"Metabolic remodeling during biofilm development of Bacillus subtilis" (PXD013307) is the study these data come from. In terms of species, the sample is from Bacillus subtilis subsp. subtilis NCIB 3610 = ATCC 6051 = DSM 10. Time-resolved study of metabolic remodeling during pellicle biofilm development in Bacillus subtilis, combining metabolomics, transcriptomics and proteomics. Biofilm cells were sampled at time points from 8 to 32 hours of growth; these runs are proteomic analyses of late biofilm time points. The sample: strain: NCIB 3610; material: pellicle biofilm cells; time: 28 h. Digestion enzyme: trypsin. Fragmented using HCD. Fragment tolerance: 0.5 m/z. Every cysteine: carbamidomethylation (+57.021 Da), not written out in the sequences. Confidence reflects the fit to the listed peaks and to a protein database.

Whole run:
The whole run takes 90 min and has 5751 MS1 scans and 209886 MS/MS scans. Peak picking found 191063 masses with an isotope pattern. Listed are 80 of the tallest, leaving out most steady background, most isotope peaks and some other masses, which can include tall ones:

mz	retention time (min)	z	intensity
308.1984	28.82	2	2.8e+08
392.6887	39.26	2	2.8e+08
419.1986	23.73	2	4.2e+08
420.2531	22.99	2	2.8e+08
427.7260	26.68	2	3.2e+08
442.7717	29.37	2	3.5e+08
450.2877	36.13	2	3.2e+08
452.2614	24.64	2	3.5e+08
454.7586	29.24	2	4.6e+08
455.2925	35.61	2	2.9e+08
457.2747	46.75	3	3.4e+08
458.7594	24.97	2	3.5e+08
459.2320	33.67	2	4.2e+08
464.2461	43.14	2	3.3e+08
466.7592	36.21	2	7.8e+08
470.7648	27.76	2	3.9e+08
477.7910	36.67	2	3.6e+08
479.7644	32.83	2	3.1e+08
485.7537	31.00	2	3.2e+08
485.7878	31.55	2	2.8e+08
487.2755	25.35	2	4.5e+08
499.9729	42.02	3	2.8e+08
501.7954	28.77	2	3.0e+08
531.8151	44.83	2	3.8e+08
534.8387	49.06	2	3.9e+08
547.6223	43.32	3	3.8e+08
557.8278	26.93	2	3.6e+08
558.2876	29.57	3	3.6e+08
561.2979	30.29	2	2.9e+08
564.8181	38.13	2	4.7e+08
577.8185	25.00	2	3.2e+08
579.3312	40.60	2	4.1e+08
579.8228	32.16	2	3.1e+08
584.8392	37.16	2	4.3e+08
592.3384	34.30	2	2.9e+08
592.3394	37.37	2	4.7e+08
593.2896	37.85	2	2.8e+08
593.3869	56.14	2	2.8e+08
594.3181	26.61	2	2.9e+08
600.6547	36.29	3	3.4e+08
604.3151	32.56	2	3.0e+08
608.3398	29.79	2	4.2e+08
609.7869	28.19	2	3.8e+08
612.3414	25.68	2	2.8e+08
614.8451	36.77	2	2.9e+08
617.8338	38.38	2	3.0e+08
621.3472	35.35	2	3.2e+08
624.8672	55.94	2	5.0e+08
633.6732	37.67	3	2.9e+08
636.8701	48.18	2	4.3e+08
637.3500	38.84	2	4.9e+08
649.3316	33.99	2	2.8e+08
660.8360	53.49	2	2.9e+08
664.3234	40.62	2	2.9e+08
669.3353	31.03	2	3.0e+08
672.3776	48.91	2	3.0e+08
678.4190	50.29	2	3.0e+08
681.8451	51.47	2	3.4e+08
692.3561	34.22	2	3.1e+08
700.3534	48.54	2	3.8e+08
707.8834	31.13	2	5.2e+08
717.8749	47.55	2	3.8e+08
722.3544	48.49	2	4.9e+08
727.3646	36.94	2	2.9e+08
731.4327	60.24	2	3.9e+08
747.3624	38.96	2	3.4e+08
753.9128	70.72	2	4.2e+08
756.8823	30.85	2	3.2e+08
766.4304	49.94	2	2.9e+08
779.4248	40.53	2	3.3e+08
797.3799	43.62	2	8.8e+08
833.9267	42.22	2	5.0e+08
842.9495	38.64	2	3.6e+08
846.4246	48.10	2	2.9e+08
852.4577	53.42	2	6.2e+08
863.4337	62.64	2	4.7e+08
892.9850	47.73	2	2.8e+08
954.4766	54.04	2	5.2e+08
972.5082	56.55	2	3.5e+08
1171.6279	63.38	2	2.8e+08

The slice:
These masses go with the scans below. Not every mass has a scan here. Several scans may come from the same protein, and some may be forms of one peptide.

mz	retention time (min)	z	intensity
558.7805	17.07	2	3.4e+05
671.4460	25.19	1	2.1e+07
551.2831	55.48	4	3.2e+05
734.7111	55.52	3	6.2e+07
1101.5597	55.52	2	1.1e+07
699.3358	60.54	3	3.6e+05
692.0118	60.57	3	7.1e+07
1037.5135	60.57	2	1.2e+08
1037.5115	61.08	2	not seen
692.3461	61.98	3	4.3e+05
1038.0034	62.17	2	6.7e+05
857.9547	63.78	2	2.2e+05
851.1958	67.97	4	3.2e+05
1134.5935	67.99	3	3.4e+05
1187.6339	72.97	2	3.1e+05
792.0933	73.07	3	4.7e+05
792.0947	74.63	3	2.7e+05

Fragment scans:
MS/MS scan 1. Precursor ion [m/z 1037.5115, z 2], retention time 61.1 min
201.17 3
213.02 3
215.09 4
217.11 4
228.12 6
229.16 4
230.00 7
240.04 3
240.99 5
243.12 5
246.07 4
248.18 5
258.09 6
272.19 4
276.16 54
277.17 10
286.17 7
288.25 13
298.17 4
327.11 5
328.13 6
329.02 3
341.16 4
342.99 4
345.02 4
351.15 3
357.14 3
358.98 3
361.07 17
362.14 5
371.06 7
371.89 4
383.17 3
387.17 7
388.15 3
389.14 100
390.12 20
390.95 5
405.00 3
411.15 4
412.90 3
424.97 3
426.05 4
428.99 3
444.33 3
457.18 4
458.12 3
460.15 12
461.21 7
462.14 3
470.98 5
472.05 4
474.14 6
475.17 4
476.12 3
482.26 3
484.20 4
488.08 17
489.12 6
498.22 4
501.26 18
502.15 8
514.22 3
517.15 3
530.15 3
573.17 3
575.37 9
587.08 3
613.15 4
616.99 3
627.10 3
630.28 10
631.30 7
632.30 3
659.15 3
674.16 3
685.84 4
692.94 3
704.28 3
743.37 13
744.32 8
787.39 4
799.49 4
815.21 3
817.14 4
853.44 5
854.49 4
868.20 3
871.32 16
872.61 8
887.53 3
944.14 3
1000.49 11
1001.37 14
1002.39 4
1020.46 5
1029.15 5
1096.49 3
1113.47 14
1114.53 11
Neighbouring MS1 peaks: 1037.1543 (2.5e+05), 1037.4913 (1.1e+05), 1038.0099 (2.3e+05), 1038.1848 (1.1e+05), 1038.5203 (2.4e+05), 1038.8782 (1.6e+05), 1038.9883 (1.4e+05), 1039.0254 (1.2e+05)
Leading candidate: CDLVSEQELEQLENVLR
ID confidence: 99%
From: Zinc chaperone YciC (yciC, P94400)
Annotation: 258.09 (b2-H2O); 276.16 (b2); 288.25 (y2); 361.07 (a3); 371.06 (b3-H2O); 387.17 (y3); 389.14 (b3); 390.12 (b3 13C); 460.15 (a4); 488.08 (b4); 489.12 (b4 13C); 501.26 (y4); 502.15 (y4 13C); 575.37 (b5); 630.28 (y5); 704.28 (b6); 743.37 (y6); 815.21 (b7-NH3); 853.44 (y7-H2O); 871.32 (y7); 1000.49 (y8); 1113.47 (y9); 1114.53 (y9 13C)

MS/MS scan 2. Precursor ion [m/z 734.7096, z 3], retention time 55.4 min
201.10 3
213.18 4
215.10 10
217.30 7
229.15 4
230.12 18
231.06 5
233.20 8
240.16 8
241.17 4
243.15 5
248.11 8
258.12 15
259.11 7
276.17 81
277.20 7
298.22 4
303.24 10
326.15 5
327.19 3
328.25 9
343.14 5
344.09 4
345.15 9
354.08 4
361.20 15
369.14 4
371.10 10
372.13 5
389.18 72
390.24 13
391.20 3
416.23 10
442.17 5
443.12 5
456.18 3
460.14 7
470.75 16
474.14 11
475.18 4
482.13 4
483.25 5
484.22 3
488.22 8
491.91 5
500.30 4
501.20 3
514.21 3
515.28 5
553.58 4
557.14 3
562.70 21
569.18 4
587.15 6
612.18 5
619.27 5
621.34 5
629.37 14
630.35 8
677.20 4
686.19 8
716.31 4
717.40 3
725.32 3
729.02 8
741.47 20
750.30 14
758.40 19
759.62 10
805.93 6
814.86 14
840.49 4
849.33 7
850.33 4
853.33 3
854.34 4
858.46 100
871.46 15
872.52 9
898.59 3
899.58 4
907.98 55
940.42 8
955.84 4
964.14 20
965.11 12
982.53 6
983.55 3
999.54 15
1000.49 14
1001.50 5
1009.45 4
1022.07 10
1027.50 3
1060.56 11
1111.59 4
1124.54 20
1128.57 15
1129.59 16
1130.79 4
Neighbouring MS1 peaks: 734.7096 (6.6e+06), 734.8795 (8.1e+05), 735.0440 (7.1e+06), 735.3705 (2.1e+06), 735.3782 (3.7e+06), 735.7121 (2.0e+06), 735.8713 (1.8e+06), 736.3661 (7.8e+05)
Relative to scan 1, this peptide measures about 128.10 Da heavier. Recurring here: scan 1's b2, b3 and b4. Shifted by that mass: that scan's y2 to 416.23 (y3 here), y3 to 515.28 (y4 here), y4 to 629.37 (y5 here), y5 to 758.40 (y6 here), y6 to 871.46 (y7 here).
Leading candidate: CDLVSEQELEQLENVLRK
ID confidence: 99%
From: Zinc chaperone YciC (yciC, P94400)
Annotation: 248.11 (a2); 258.12 (y4²⁺ or b2-H2O); 276.17 (b2); 303.24 (y2); 361.20 (a3); 371.10 (b3-H2O); 389.18 (b3); 390.24 (b3 13C); 416.23 (y3); 488.22 (b4); 515.28 (y4); 621.34 (y10²⁺); 629.37 (y5); 729.02 (precursor-H2O³⁺); 750.30 (y12²⁺); 758.40 (y6); 814.86 (y13²⁺); 871.46 (y7); 872.52 (y7 13C); 907.98 (y15²⁺); 964.14 (y16²⁺); 982.53 (y8-NH3); 983.55 (y8-NH3 13C); 999.54 (y8); 1128.57 (y9)

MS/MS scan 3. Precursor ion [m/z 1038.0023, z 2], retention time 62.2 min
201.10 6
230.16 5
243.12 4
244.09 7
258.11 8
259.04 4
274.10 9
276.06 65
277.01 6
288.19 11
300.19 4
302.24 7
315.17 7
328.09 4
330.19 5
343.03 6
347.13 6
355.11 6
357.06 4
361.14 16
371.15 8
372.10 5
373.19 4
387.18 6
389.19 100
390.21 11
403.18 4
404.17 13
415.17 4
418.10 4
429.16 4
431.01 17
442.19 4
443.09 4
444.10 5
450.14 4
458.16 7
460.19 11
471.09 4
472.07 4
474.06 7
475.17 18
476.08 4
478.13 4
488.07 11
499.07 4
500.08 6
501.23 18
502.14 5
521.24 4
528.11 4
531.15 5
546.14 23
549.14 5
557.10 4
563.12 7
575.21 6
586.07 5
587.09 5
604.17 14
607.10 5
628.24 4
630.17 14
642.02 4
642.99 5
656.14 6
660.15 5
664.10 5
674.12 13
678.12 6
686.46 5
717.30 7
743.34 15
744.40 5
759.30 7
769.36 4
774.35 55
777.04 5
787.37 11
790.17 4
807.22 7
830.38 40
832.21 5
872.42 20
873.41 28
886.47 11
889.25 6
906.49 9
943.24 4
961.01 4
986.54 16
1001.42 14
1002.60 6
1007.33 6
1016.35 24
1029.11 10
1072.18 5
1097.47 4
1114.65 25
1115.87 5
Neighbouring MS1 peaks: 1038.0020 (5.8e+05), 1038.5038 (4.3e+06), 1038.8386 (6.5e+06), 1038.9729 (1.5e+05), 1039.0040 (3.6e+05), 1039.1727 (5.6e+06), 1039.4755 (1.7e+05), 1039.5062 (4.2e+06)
Relative to scan 1, the neutral mass is about 0.98 Da heavier. Shared peaks include scan 1's b3, b4, b5, y2, y3, y4, y5 and y6.
Leading candidate: CDLVSEQELEQ(+0.98)LENVLR
ID confidence: 85%
Runners-up: CDLVSEQELEQLEN(+0.98)VLR (5%)
The site of the modification is ambiguous.
From: Zinc chaperone YciC (yciC, P94400)
Annotation for the leading candidate: 258.11 (b2-H2O); 276.06 (b2); 288.19 (y2); 361.14 (a3); 371.15 (b3-H2O); 387.18 (y3); 389.19 (b3); 390.21 (b3 13C); 460.19 (a4); 488.07 (b4); 501.23 (y4); 502.14 (y4 13C); 557.10 (b5-H2O); 575.21 (b5); 630.17 (y5); 743.34 (y6); 744.40 (y6 13C); 832.21 (b7); 872.42 (y7); 943.24 (b8-H2O); 1001.42 (y8); 1002.60 (y8 13C); 1029.11 (precursor-H2O²⁺); 1097.47 (y9-NH3); 1114.65 (y9)

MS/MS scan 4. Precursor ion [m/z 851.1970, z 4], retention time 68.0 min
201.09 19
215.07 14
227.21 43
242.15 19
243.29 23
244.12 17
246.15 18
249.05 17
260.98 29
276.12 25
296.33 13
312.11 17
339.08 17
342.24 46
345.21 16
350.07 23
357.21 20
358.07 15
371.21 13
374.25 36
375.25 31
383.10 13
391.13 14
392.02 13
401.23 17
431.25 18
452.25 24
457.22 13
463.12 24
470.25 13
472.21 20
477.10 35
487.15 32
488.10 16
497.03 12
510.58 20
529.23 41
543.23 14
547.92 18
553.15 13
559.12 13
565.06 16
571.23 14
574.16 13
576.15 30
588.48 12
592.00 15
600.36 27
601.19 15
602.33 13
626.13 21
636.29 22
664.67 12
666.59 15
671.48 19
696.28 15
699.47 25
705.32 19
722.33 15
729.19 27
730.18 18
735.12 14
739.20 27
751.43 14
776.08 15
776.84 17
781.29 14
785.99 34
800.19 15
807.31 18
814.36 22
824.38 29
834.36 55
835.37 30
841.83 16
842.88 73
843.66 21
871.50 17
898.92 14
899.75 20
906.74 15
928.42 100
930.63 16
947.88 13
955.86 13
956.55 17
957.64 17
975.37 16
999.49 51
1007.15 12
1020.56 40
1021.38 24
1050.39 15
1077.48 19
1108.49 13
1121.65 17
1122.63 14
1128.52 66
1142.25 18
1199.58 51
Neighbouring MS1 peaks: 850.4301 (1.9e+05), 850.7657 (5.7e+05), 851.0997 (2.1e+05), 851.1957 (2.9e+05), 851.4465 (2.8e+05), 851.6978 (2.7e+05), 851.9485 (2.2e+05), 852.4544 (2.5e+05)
Leading candidate: EALGEKDEREIADLLIDQIEFCDVLILNK
ID confidence: 99%
From: Zinc chaperone YciC (yciC, P94400)
Annotation: 201.09 (b2); 260.98 (y2); 371.21 (b4); 374.25 (y3); 487.15 (y4); 600.36 (y5); 671.48 (b12²⁺); 699.47 (y6); 814.36 (y7); 841.83 (b15²⁺); 955.86 (b17²⁺); 1121.65 (y9); 1122.63 (y9 13C)

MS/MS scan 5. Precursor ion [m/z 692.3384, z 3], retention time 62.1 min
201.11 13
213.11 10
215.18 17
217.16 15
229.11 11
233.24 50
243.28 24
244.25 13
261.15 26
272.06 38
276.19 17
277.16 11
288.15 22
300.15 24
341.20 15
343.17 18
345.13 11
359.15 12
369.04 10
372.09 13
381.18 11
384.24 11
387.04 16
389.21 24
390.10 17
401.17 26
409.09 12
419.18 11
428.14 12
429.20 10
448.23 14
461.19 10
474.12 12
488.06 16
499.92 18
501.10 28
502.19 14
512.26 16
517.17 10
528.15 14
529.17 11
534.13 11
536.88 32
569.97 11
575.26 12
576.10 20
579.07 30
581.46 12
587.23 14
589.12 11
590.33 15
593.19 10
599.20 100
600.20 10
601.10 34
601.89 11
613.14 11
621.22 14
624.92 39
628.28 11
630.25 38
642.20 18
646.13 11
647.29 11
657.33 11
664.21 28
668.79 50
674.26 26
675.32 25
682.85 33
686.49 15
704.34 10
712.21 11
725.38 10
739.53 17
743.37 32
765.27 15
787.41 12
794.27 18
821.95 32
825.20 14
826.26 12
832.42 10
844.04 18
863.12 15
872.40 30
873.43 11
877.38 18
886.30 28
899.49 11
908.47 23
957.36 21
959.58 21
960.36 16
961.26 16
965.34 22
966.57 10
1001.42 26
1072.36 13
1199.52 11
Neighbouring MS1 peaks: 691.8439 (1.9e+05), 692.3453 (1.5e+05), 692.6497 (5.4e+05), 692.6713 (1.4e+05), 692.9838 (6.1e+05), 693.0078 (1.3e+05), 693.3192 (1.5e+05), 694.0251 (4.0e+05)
The same neutral mass as scan 3, at another charge and at about the same time. Recurring here: scan 3's b4, b5, y2, y5, y6, y7 and y8.
Leading candidate: CDLVSEQELEQ(+0.98)LENVLR
ID confidence: 98%
From: Zinc chaperone YciC (yciC, P94400)
Annotation: 288.15 (y2); 488.06 (b4); 501.10 (y8²⁺ or y4); 575.26 (b5); 630.25 (y5); 725.38 (y6-H2O); 743.37 (y6); 794.27 (y13²⁺); 844.04 (y14²⁺); 872.40 (y7); 873.43 (y7 13C); 961.26 (b8); 1001.42 (y8)

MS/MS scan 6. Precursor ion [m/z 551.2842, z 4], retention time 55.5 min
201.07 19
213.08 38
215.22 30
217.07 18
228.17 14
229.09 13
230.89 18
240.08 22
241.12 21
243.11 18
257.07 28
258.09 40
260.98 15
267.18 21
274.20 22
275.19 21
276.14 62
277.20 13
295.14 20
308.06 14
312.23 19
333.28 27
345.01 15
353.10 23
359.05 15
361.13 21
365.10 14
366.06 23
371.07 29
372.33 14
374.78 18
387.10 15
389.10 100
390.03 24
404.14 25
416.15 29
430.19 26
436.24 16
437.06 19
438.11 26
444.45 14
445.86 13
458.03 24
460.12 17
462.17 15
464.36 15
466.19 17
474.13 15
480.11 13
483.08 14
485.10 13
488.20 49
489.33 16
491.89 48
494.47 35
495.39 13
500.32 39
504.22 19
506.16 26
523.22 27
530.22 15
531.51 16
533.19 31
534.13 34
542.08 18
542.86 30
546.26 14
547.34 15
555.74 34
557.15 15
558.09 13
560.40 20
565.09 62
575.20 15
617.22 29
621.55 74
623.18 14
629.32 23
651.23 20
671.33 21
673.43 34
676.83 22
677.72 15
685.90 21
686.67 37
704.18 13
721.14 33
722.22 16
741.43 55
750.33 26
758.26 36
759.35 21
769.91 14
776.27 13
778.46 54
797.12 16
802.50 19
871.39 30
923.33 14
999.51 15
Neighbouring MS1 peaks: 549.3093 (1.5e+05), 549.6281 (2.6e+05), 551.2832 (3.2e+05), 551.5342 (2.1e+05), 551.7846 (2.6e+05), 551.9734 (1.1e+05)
The same neutral mass as scan 2, in a different charge state and at about the same time. Shared peaks include scan 2's b3, b4, y3, y5, y6, y7, y8 and y10²⁺.
Leading candidate: CDLVSEQELEQLENVLRK
ID confidence: 99%
From: Zinc chaperone YciC (yciC, P94400)
Annotation: 258.09 (y4²⁺ or b2-H2O); 276.14 (b2); 361.13 (a3); 389.10 (b3); 390.03 (b3 13C); 416.15 (y3); 488.20 (b4); 489.33 (b4 13C); 500.32 (y12³⁺ or y8²⁺); 557.15 (b5-H2O); 565.09 (y9²⁺); 575.20 (b5); 621.55 (y10²⁺); 629.32 (y5); 685.90 (y11²⁺); 704.18 (b6); 758.26 (y6); 759.35 (y6 13C); 778.46 (b13-H2O²⁺); 871.39 (y7); 999.51 (y8)

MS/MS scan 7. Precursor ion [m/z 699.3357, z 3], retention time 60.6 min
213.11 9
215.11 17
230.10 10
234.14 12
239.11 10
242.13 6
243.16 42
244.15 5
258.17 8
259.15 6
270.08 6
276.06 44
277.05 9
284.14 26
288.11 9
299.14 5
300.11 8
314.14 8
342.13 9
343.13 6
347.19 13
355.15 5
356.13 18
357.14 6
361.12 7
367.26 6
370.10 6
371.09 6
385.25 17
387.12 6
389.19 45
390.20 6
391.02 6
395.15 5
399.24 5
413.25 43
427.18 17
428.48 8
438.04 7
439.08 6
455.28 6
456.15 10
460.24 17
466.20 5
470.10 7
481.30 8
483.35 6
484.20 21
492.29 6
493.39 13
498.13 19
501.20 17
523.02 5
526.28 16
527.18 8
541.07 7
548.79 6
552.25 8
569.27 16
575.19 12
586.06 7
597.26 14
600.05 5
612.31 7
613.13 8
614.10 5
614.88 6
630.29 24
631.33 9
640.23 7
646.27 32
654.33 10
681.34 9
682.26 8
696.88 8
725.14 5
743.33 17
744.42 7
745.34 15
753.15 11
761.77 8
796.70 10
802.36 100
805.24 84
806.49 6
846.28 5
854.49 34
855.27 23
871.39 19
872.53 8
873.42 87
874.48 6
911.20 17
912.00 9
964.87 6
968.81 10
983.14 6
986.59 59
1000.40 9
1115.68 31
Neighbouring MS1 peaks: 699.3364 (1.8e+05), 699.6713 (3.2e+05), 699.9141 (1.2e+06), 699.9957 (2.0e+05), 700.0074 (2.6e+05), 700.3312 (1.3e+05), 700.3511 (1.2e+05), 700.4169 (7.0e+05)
Relative to scan 1, the neutral mass is about 21.98 Da heavier. Shared peaks include scan 1's b5, y2, y3, y4, y5, y6, y7 and y8.
Leading candidate: CDLVSEQELEQLENVLR + a sodium ion in place of a proton (+21.982 Da) (site open)
ID confidence: 90%
From: Zinc chaperone YciC (yciC, P94400)
Annotation: 276.06 (b2); 288.11 (y2); 361.12 (a3); 371.09 (b3-H2O); 387.12 (y3); 389.19 (b3); 390.20 (b3 13C); 470.10 (b4-H2O); 484.20 (y4-NH3); 501.20 (y4); 575.19 (b5); 612.31 (y5-H2O); 630.29 (y5); 631.33 (y5 13C); 743.33 (y6); 744.42 (y6 13C); 761.77 (y12²⁺); 805.24 (y13²⁺); 854.49 (y14²⁺); 871.39 (y7); 872.53 (y7 13C); 911.20 (y15²⁺); 968.81 (y16²⁺); 1000.40 (y8)

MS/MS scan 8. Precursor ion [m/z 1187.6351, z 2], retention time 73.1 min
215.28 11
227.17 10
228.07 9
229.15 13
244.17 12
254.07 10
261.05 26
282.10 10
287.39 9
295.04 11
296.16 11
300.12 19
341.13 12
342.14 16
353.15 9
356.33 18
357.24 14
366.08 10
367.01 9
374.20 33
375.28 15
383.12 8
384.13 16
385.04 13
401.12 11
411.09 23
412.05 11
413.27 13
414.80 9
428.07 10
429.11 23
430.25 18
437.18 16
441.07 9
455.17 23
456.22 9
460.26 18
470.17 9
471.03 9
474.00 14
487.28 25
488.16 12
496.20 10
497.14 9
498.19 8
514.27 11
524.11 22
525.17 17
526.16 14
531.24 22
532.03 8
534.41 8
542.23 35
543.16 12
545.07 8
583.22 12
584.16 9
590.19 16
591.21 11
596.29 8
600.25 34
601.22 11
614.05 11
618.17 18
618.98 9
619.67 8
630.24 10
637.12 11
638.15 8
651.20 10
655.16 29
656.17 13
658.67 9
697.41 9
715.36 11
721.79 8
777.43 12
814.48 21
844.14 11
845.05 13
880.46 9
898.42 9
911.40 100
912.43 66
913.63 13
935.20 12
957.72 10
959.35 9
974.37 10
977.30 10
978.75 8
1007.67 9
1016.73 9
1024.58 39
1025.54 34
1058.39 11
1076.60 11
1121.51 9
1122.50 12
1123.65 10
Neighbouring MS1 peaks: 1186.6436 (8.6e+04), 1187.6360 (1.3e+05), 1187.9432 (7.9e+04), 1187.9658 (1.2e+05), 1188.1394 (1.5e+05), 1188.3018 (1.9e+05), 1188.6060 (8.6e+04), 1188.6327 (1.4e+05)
Against scan 4, the neutral mass is about 1027.50 Da lighter. Shared peaks include scan 4's y2, y3, y4, y5, y7 and y9.
Leading candidate: EIADLLIDQIEFCDVLILNK
ID confidence: 98%
From: Zinc chaperone YciC (yciC, P94400)
Annotation: 261.05 (y2); 374.20 (y3); 401.12 (a4); 411.09 (b4-H2O); 429.11 (b4); 487.28 (y4); 514.27 (a5); 542.23 (b5); 543.16 (b5 13C); 600.25 (y5); 601.22 (y5 13C); 814.48 (y7); 974.37 (y8); 1121.51 (y9)

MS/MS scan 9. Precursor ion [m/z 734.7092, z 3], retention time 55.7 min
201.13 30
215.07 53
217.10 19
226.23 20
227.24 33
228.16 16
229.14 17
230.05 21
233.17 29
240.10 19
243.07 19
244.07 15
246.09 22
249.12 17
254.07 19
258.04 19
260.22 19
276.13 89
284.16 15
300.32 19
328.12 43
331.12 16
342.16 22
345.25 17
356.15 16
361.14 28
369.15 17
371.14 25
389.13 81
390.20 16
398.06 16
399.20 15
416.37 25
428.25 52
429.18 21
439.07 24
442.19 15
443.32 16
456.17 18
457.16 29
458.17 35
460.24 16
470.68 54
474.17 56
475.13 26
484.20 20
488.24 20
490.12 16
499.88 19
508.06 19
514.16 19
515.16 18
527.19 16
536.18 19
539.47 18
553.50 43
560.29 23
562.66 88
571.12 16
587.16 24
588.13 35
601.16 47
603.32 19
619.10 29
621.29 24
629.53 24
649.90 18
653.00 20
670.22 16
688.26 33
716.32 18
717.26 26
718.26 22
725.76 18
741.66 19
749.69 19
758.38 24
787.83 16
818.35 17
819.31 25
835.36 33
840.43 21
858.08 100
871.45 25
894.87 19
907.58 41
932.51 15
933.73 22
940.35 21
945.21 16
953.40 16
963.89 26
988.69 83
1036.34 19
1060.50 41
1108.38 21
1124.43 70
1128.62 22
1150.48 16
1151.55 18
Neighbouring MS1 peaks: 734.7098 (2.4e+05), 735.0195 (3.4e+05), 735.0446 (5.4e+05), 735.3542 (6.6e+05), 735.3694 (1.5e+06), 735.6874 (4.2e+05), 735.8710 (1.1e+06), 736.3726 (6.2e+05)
Same precursor as scan 2 and at about the same time. The peaks in common include scan 2's b4, y3, y5, y6, y7, y9, y10²⁺ and y15²⁺.
Leading candidate: CDLVSEQELEQLENVLRK
ID confidence: 99%
From: Zinc chaperone YciC (yciC, P94400)
Annotation: 258.04 (b2-H2O or y4²⁺); 276.13 (b2); 361.14 (a3); 389.13 (b3); 390.20 (b3 13C); 416.37 (y3); 488.24 (b4); 621.29 (y10²⁺); 629.53 (y5); 758.38 (y6); 835.36 (b14-H2O²⁺); 858.08 (y14²⁺); 871.45 (y7); 907.58 (y15²⁺); 1128.62 (y9)

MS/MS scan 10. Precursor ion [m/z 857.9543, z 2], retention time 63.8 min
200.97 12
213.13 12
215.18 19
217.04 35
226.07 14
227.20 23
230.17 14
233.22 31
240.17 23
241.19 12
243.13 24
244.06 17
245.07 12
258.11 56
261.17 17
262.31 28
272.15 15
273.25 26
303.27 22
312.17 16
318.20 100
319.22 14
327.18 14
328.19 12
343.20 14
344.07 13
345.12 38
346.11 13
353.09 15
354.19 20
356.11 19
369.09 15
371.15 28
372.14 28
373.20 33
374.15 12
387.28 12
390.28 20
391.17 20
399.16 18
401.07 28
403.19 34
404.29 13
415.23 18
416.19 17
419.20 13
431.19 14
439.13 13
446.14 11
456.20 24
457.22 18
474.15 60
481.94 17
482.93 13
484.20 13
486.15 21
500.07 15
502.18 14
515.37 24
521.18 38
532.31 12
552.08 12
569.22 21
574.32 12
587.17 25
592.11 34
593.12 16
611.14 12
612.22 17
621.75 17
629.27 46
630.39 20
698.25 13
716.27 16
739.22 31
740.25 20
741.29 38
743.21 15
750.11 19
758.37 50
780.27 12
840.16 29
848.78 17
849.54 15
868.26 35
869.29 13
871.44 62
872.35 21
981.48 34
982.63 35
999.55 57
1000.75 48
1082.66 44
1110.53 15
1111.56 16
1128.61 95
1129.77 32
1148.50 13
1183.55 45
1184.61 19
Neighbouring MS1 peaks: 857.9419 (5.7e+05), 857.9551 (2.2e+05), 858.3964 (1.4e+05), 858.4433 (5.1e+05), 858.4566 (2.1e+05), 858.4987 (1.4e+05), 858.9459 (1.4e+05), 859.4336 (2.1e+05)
Relative to scan 9, this peptide measures about 487.21 Da lighter. Recurring here: that scan's y5, y6, y7 and y9.
Leading candidate: SEQELEQLENVLRK
ID confidence: 99%
From: Zinc chaperone YciC (yciC, P94400)
Annotation: 217.04 (b2); 303.27 (y2); 327.18 (b3-H2O); 345.12 (b3); 446.14 (a4); 456.20 (b4-H2O); 474.15 (b4); 515.37 (y4); 569.22 (b5-H2O); 587.17 (b5); 629.27 (y5); 630.39 (y5 13C); 698.25 (b6-H2O); 716.27 (b6); 750.11 (y12²⁺); 758.37 (y6); 871.44 (y7); 872.35 (y7 13C); 999.55 (y8); 1111.56 (y9-NH3); 1128.61 (y9); 1129.77 (y9 13C)

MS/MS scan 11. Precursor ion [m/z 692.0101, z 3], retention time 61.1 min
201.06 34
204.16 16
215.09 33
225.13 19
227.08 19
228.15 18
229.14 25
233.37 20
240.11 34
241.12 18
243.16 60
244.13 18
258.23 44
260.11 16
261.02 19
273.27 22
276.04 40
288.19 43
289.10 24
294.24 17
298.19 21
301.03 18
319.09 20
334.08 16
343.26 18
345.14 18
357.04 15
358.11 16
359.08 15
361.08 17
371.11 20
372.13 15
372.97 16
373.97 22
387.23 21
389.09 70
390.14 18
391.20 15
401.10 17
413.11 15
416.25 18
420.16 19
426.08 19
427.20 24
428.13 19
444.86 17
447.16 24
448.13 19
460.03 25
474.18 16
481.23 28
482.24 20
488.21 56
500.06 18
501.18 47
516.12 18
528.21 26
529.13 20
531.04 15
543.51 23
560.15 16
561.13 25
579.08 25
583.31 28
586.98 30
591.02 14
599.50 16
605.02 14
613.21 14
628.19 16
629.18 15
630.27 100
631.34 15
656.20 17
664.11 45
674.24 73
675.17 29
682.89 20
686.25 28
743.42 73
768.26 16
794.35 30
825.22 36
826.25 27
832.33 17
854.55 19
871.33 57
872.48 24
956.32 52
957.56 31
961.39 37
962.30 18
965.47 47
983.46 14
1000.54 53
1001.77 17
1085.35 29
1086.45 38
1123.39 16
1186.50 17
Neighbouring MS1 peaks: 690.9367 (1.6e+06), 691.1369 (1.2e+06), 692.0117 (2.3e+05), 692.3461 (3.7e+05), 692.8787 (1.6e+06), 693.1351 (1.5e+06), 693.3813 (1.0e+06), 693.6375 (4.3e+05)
The same neutral mass as scan 1, at another charge and at about the same time. The peaks in common include scan 1's b3, b4, y2, y3, y5, y6, y7 and y8.
Leading candidate: CDLVSEQELEQLENVLR
ID confidence: 99%
From: Zinc chaperone YciC (yciC, P94400)
Annotation: 276.04 (b2); 288.19 (y2); 371.11 (b3-H2O); 387.23 (y3); 389.09 (b3); 390.14 (b3 13C); 481.23 (b8²⁺); 488.21 (b4); 501.18 (y4 or y8²⁺); 630.27 (y5); 631.34 (y5 13C); 743.42 (y6); 794.35 (y13²⁺); 832.33 (b7); 871.33 (y7); 872.48 (y7 13C); 961.39 (b8); 962.30 (b8 13C); 1000.54 (y8)

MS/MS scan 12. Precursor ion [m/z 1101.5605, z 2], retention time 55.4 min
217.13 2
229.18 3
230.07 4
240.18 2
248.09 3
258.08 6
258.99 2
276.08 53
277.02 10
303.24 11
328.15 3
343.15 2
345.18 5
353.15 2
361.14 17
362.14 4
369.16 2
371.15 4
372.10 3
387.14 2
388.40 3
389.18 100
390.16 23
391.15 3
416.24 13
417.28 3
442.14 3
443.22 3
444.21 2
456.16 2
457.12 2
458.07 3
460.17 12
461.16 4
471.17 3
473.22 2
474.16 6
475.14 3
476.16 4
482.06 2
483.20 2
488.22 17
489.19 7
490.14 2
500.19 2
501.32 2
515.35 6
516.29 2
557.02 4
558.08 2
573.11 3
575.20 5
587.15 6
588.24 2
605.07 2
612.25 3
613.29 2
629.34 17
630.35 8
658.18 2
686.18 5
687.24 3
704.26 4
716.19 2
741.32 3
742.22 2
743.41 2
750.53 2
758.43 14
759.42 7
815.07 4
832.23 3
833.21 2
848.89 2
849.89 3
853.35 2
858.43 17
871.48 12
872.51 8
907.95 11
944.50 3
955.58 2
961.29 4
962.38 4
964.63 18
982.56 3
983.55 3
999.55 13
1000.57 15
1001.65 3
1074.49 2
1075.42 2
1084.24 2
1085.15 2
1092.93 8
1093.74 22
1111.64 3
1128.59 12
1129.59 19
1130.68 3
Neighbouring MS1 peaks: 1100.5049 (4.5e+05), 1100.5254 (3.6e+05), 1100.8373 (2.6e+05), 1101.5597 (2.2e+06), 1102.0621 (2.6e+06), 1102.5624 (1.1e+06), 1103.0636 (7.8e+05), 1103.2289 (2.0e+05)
Same neutral mass as scan 2, at another charge and at about the same time. Recurring here: scan 2's y3, y4, y5, y6, y7, y8, y9 and y15²⁺.
Leading candidate: CDLVSEQELEQLENVLRK
ID confidence: 99%
From: Zinc chaperone YciC (yciC, P94400)
Annotation: 248.09 (a2); 258.08 (b2-H2O); 276.08 (b2); 303.24 (y2); 361.14 (a3); 371.15 (b3-H2O); 389.18 (b3); 390.16 (b3 13C); 416.24 (y3); 417.28 (y3 13C); 460.17 (a4); 488.22 (b4); 489.19 (b4 13C); 515.35 (y4); 516.29 (y4 13C); 575.20 (b5); 629.34 (y5); 630.35 (y5 13C); 704.26 (b6); 758.43 (y6); 759.42 (y6 13C); 832.23 (b7); 858.43 (y14²⁺); 871.48 (y7); 872.51 (y7 13C); 907.95 (y15²⁺); 961.29 (b8); 982.56 (y8-NH3); 999.55 (y8); 1074.49 (b9); 1075.42 (b9 13C); 1128.59 (y9)

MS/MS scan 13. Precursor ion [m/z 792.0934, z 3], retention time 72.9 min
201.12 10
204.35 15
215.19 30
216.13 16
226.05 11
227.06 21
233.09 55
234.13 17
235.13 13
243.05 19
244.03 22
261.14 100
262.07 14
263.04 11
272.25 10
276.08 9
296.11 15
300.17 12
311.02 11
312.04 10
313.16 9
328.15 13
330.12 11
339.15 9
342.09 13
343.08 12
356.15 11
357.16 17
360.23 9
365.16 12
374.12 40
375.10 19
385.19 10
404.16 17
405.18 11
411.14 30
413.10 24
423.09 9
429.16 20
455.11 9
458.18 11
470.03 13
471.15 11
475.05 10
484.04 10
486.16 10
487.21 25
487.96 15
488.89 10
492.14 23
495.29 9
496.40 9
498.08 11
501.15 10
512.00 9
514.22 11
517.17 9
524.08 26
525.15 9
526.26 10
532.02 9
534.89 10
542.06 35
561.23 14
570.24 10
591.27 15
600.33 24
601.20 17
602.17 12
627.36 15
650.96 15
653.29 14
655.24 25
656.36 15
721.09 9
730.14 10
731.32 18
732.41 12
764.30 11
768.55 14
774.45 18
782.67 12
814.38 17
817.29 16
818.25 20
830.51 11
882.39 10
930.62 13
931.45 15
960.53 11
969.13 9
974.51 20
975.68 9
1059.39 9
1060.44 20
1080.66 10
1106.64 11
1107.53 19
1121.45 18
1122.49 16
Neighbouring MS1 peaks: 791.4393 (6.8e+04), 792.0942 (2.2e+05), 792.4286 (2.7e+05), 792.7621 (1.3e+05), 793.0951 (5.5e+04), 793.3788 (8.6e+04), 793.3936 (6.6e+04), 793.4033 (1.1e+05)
The same neutral mass as scan 8, at another charge and at about the same time. Shared peaks include that scan's b5, y2, y3, y4, y5, y7, y8 and y9.
Leading candidate: EIADLLIDQIEFCDVLILNK
ID confidence: 99%
From: Zinc chaperone YciC (yciC, P94400)
Annotation: 215.19 (a2 or b4²⁺); 243.05 (b2); 244.03 (y2-NH3 or y4²⁺); 261.14 (y2); 296.11 (b3-H2O); 356.15 (y3-H2O); 357.16 (y3-NH3); 374.12 (y3); 411.14 (b4-H2O); 429.16 (b4); 487.21 (y4); 542.06 (b5); 600.33 (y5); 655.24 (b6); 814.38 (y7); 974.51 (y8); 975.68 (y8 13C); 1121.45 (y9); 1122.49 (y9 13C)

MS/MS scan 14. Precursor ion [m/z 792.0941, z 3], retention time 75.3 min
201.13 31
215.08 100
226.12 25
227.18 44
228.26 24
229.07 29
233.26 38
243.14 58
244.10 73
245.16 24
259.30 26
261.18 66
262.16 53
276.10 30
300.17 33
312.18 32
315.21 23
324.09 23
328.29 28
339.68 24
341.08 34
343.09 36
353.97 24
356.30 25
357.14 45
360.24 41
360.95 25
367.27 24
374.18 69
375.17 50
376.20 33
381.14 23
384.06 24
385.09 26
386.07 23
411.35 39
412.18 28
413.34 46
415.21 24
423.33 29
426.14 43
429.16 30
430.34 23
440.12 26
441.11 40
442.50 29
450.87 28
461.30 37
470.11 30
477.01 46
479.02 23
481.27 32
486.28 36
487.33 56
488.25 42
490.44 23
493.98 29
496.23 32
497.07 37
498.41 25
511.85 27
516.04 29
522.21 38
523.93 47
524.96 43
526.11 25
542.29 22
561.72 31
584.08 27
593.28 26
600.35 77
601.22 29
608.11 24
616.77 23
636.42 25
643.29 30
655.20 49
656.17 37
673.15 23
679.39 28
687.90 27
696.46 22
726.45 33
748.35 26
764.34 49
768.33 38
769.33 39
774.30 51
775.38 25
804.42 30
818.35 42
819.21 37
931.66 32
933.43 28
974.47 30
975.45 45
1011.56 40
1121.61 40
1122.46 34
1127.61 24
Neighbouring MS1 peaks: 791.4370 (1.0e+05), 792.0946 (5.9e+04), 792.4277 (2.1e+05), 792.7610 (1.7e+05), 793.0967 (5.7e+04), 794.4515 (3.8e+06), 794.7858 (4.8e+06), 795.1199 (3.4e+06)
The same precursor as scan 13, but 2 min later. Recurring here: scan 13's b4, b5, y2, y3, y4, y5, y8 and y9.
Leading candidate: EIADLLIDQIEFCDVLILNK
ID confidence: 99%
From: Zinc chaperone YciC (yciC, P94400)
Annotation: 243.14 (b2); 261.18 (y2); 374.18 (y3); 429.16 (b4); 487.33 (y4); 542.29 (b5); 600.35 (y5); 601.22 (y5 13C); 974.47 (y8); 1011.56 (b9); 1121.61 (y9); 1122.46 (y9 13C)

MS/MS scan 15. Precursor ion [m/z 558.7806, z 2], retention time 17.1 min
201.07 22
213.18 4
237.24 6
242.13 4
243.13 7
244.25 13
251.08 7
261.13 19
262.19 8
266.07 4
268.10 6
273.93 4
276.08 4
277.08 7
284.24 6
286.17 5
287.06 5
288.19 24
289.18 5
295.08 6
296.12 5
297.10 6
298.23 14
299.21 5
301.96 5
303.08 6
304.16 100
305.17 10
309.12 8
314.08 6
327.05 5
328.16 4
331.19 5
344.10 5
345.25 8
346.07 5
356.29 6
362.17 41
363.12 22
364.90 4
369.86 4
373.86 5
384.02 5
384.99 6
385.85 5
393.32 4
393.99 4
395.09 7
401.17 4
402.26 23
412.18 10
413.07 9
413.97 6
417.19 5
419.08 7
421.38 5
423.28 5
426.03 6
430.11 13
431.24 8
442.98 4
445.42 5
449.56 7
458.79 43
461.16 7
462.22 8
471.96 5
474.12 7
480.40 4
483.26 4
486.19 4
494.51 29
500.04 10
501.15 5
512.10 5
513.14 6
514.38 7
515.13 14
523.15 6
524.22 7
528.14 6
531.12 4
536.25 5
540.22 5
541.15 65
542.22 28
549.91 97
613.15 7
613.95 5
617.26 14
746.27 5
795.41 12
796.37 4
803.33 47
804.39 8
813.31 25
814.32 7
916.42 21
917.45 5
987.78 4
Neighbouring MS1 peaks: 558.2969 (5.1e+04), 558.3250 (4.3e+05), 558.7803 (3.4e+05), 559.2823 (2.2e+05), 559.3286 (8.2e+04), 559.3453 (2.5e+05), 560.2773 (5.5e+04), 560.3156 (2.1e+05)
Leading candidate: EALGEK(+70.04)DER
ID confidence: 90%
From: Zinc chaperone YciC (yciC, P94400)
Annotation: 201.07 (b2); 304.16 (y2); 314.08 (b3); 401.17 (y3-H2O); 402.26 (y6²⁺); 419.08 (y3); 458.79 (y7²⁺); 494.51 (y8²⁺); 500.04 (b5); 549.91 (precursor-H2O²⁺); 617.26 (y4); 746.27 (y5); 795.41 (b7-H2O); 803.33 (y6); 804.39 (y6 13C); 813.31 (b7); 814.32 (b7 13C); 916.42 (y7); 917.45 (y7 13C)

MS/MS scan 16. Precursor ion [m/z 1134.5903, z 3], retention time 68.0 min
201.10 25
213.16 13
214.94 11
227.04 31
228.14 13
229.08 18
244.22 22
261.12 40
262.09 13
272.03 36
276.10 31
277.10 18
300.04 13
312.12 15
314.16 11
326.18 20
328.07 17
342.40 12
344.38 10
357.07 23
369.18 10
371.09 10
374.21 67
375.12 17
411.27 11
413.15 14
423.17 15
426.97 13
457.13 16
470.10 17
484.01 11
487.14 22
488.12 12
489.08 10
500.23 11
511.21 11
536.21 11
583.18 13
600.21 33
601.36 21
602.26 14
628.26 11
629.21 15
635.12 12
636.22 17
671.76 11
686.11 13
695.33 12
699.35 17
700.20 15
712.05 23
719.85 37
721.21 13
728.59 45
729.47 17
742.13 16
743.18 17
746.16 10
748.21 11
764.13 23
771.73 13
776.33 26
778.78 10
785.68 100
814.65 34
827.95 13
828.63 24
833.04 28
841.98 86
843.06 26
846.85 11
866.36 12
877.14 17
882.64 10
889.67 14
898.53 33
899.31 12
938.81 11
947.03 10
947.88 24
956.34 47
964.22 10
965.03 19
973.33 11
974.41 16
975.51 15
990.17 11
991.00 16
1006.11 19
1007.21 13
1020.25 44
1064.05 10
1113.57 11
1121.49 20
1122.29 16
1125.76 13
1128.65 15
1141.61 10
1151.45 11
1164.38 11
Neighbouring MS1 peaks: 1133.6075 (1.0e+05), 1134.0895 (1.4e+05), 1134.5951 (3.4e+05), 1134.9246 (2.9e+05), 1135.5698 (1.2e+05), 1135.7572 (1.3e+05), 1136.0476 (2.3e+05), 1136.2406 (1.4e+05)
Same neutral mass as scan 4, at another charge and at about the same time. Recurring here: scan 4's b17²⁺, y2, y3, y4, y5, y6, y7 and y9.
Leading candidate: EALGEKDEREIADLLIDQIEFCDVLILNK
ID confidence: 99%
From: Zinc chaperone YciC (yciC, P94400)
Annotation: 201.10 (b2); 261.12 (y2); 314.16 (b3); 371.09 (b4); 374.21 (y3); 375.12 (y3 13C); 487.14 (y4); 500.23 (b5); 600.21 (y5); 628.26 (b6); 699.35 (y6); 743.18 (b7); 785.68 (b14²⁺); 814.65 (y7); 841.98 (b15²⁺); 898.53 (b16²⁺); 956.34 (b17²⁺); 974.41 (y8); 1020.25 (b18²⁺); 1121.49 (y9); 1122.29 (y9 13C)

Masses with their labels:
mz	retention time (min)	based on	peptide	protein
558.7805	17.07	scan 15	EALGEK(+70.04)DER	yciC
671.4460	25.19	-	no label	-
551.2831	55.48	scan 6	CDLVSEQELEQLENVLRK	yciC
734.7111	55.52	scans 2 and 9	CDLVSEQELEQLENVLRK	yciC
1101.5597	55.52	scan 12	CDLVSEQELEQLENVLRK	yciC
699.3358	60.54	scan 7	CDLVSEQELEQLENVLR and a sodium ion in place of a proton (+21.982 Da), position not fixed by the fragments	yciC
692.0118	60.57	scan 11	CDLVSEQELEQLENVLR	yciC
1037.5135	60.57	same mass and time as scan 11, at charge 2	CDLVSEQELEQLENVLR	yciC
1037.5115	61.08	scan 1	CDLVSEQELEQLENVLR	yciC
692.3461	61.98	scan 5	CDLVSEQELEQ(+0.98)LENVLR	yciC
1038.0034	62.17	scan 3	CDLVSEQELEQ(+0.98)LENVLR (site uncertain)	yciC
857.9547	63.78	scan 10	SEQELEQLENVLRK	yciC
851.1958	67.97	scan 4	EALGEKDEREIADLLIDQIEFCDVLILNK	yciC
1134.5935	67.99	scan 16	EALGEKDEREIADLLIDQIEFCDVLILNK	yciC
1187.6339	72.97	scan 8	EIADLLIDQIEFCDVLILNK	yciC
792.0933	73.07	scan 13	EIADLLIDQIEFCDVLILNK	yciC
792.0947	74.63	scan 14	EIADLLIDQIEFCDVLILNK	yciC

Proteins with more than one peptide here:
- Scans 1, 2, 3, 4, 5, 6, 7, 8, 9, 10, 11, 12, 13, 14, 15 and 16: 6 peptides of Zinc chaperone YciC (yciC, P94400). These scans cover residues 156-202 of its 397 residues.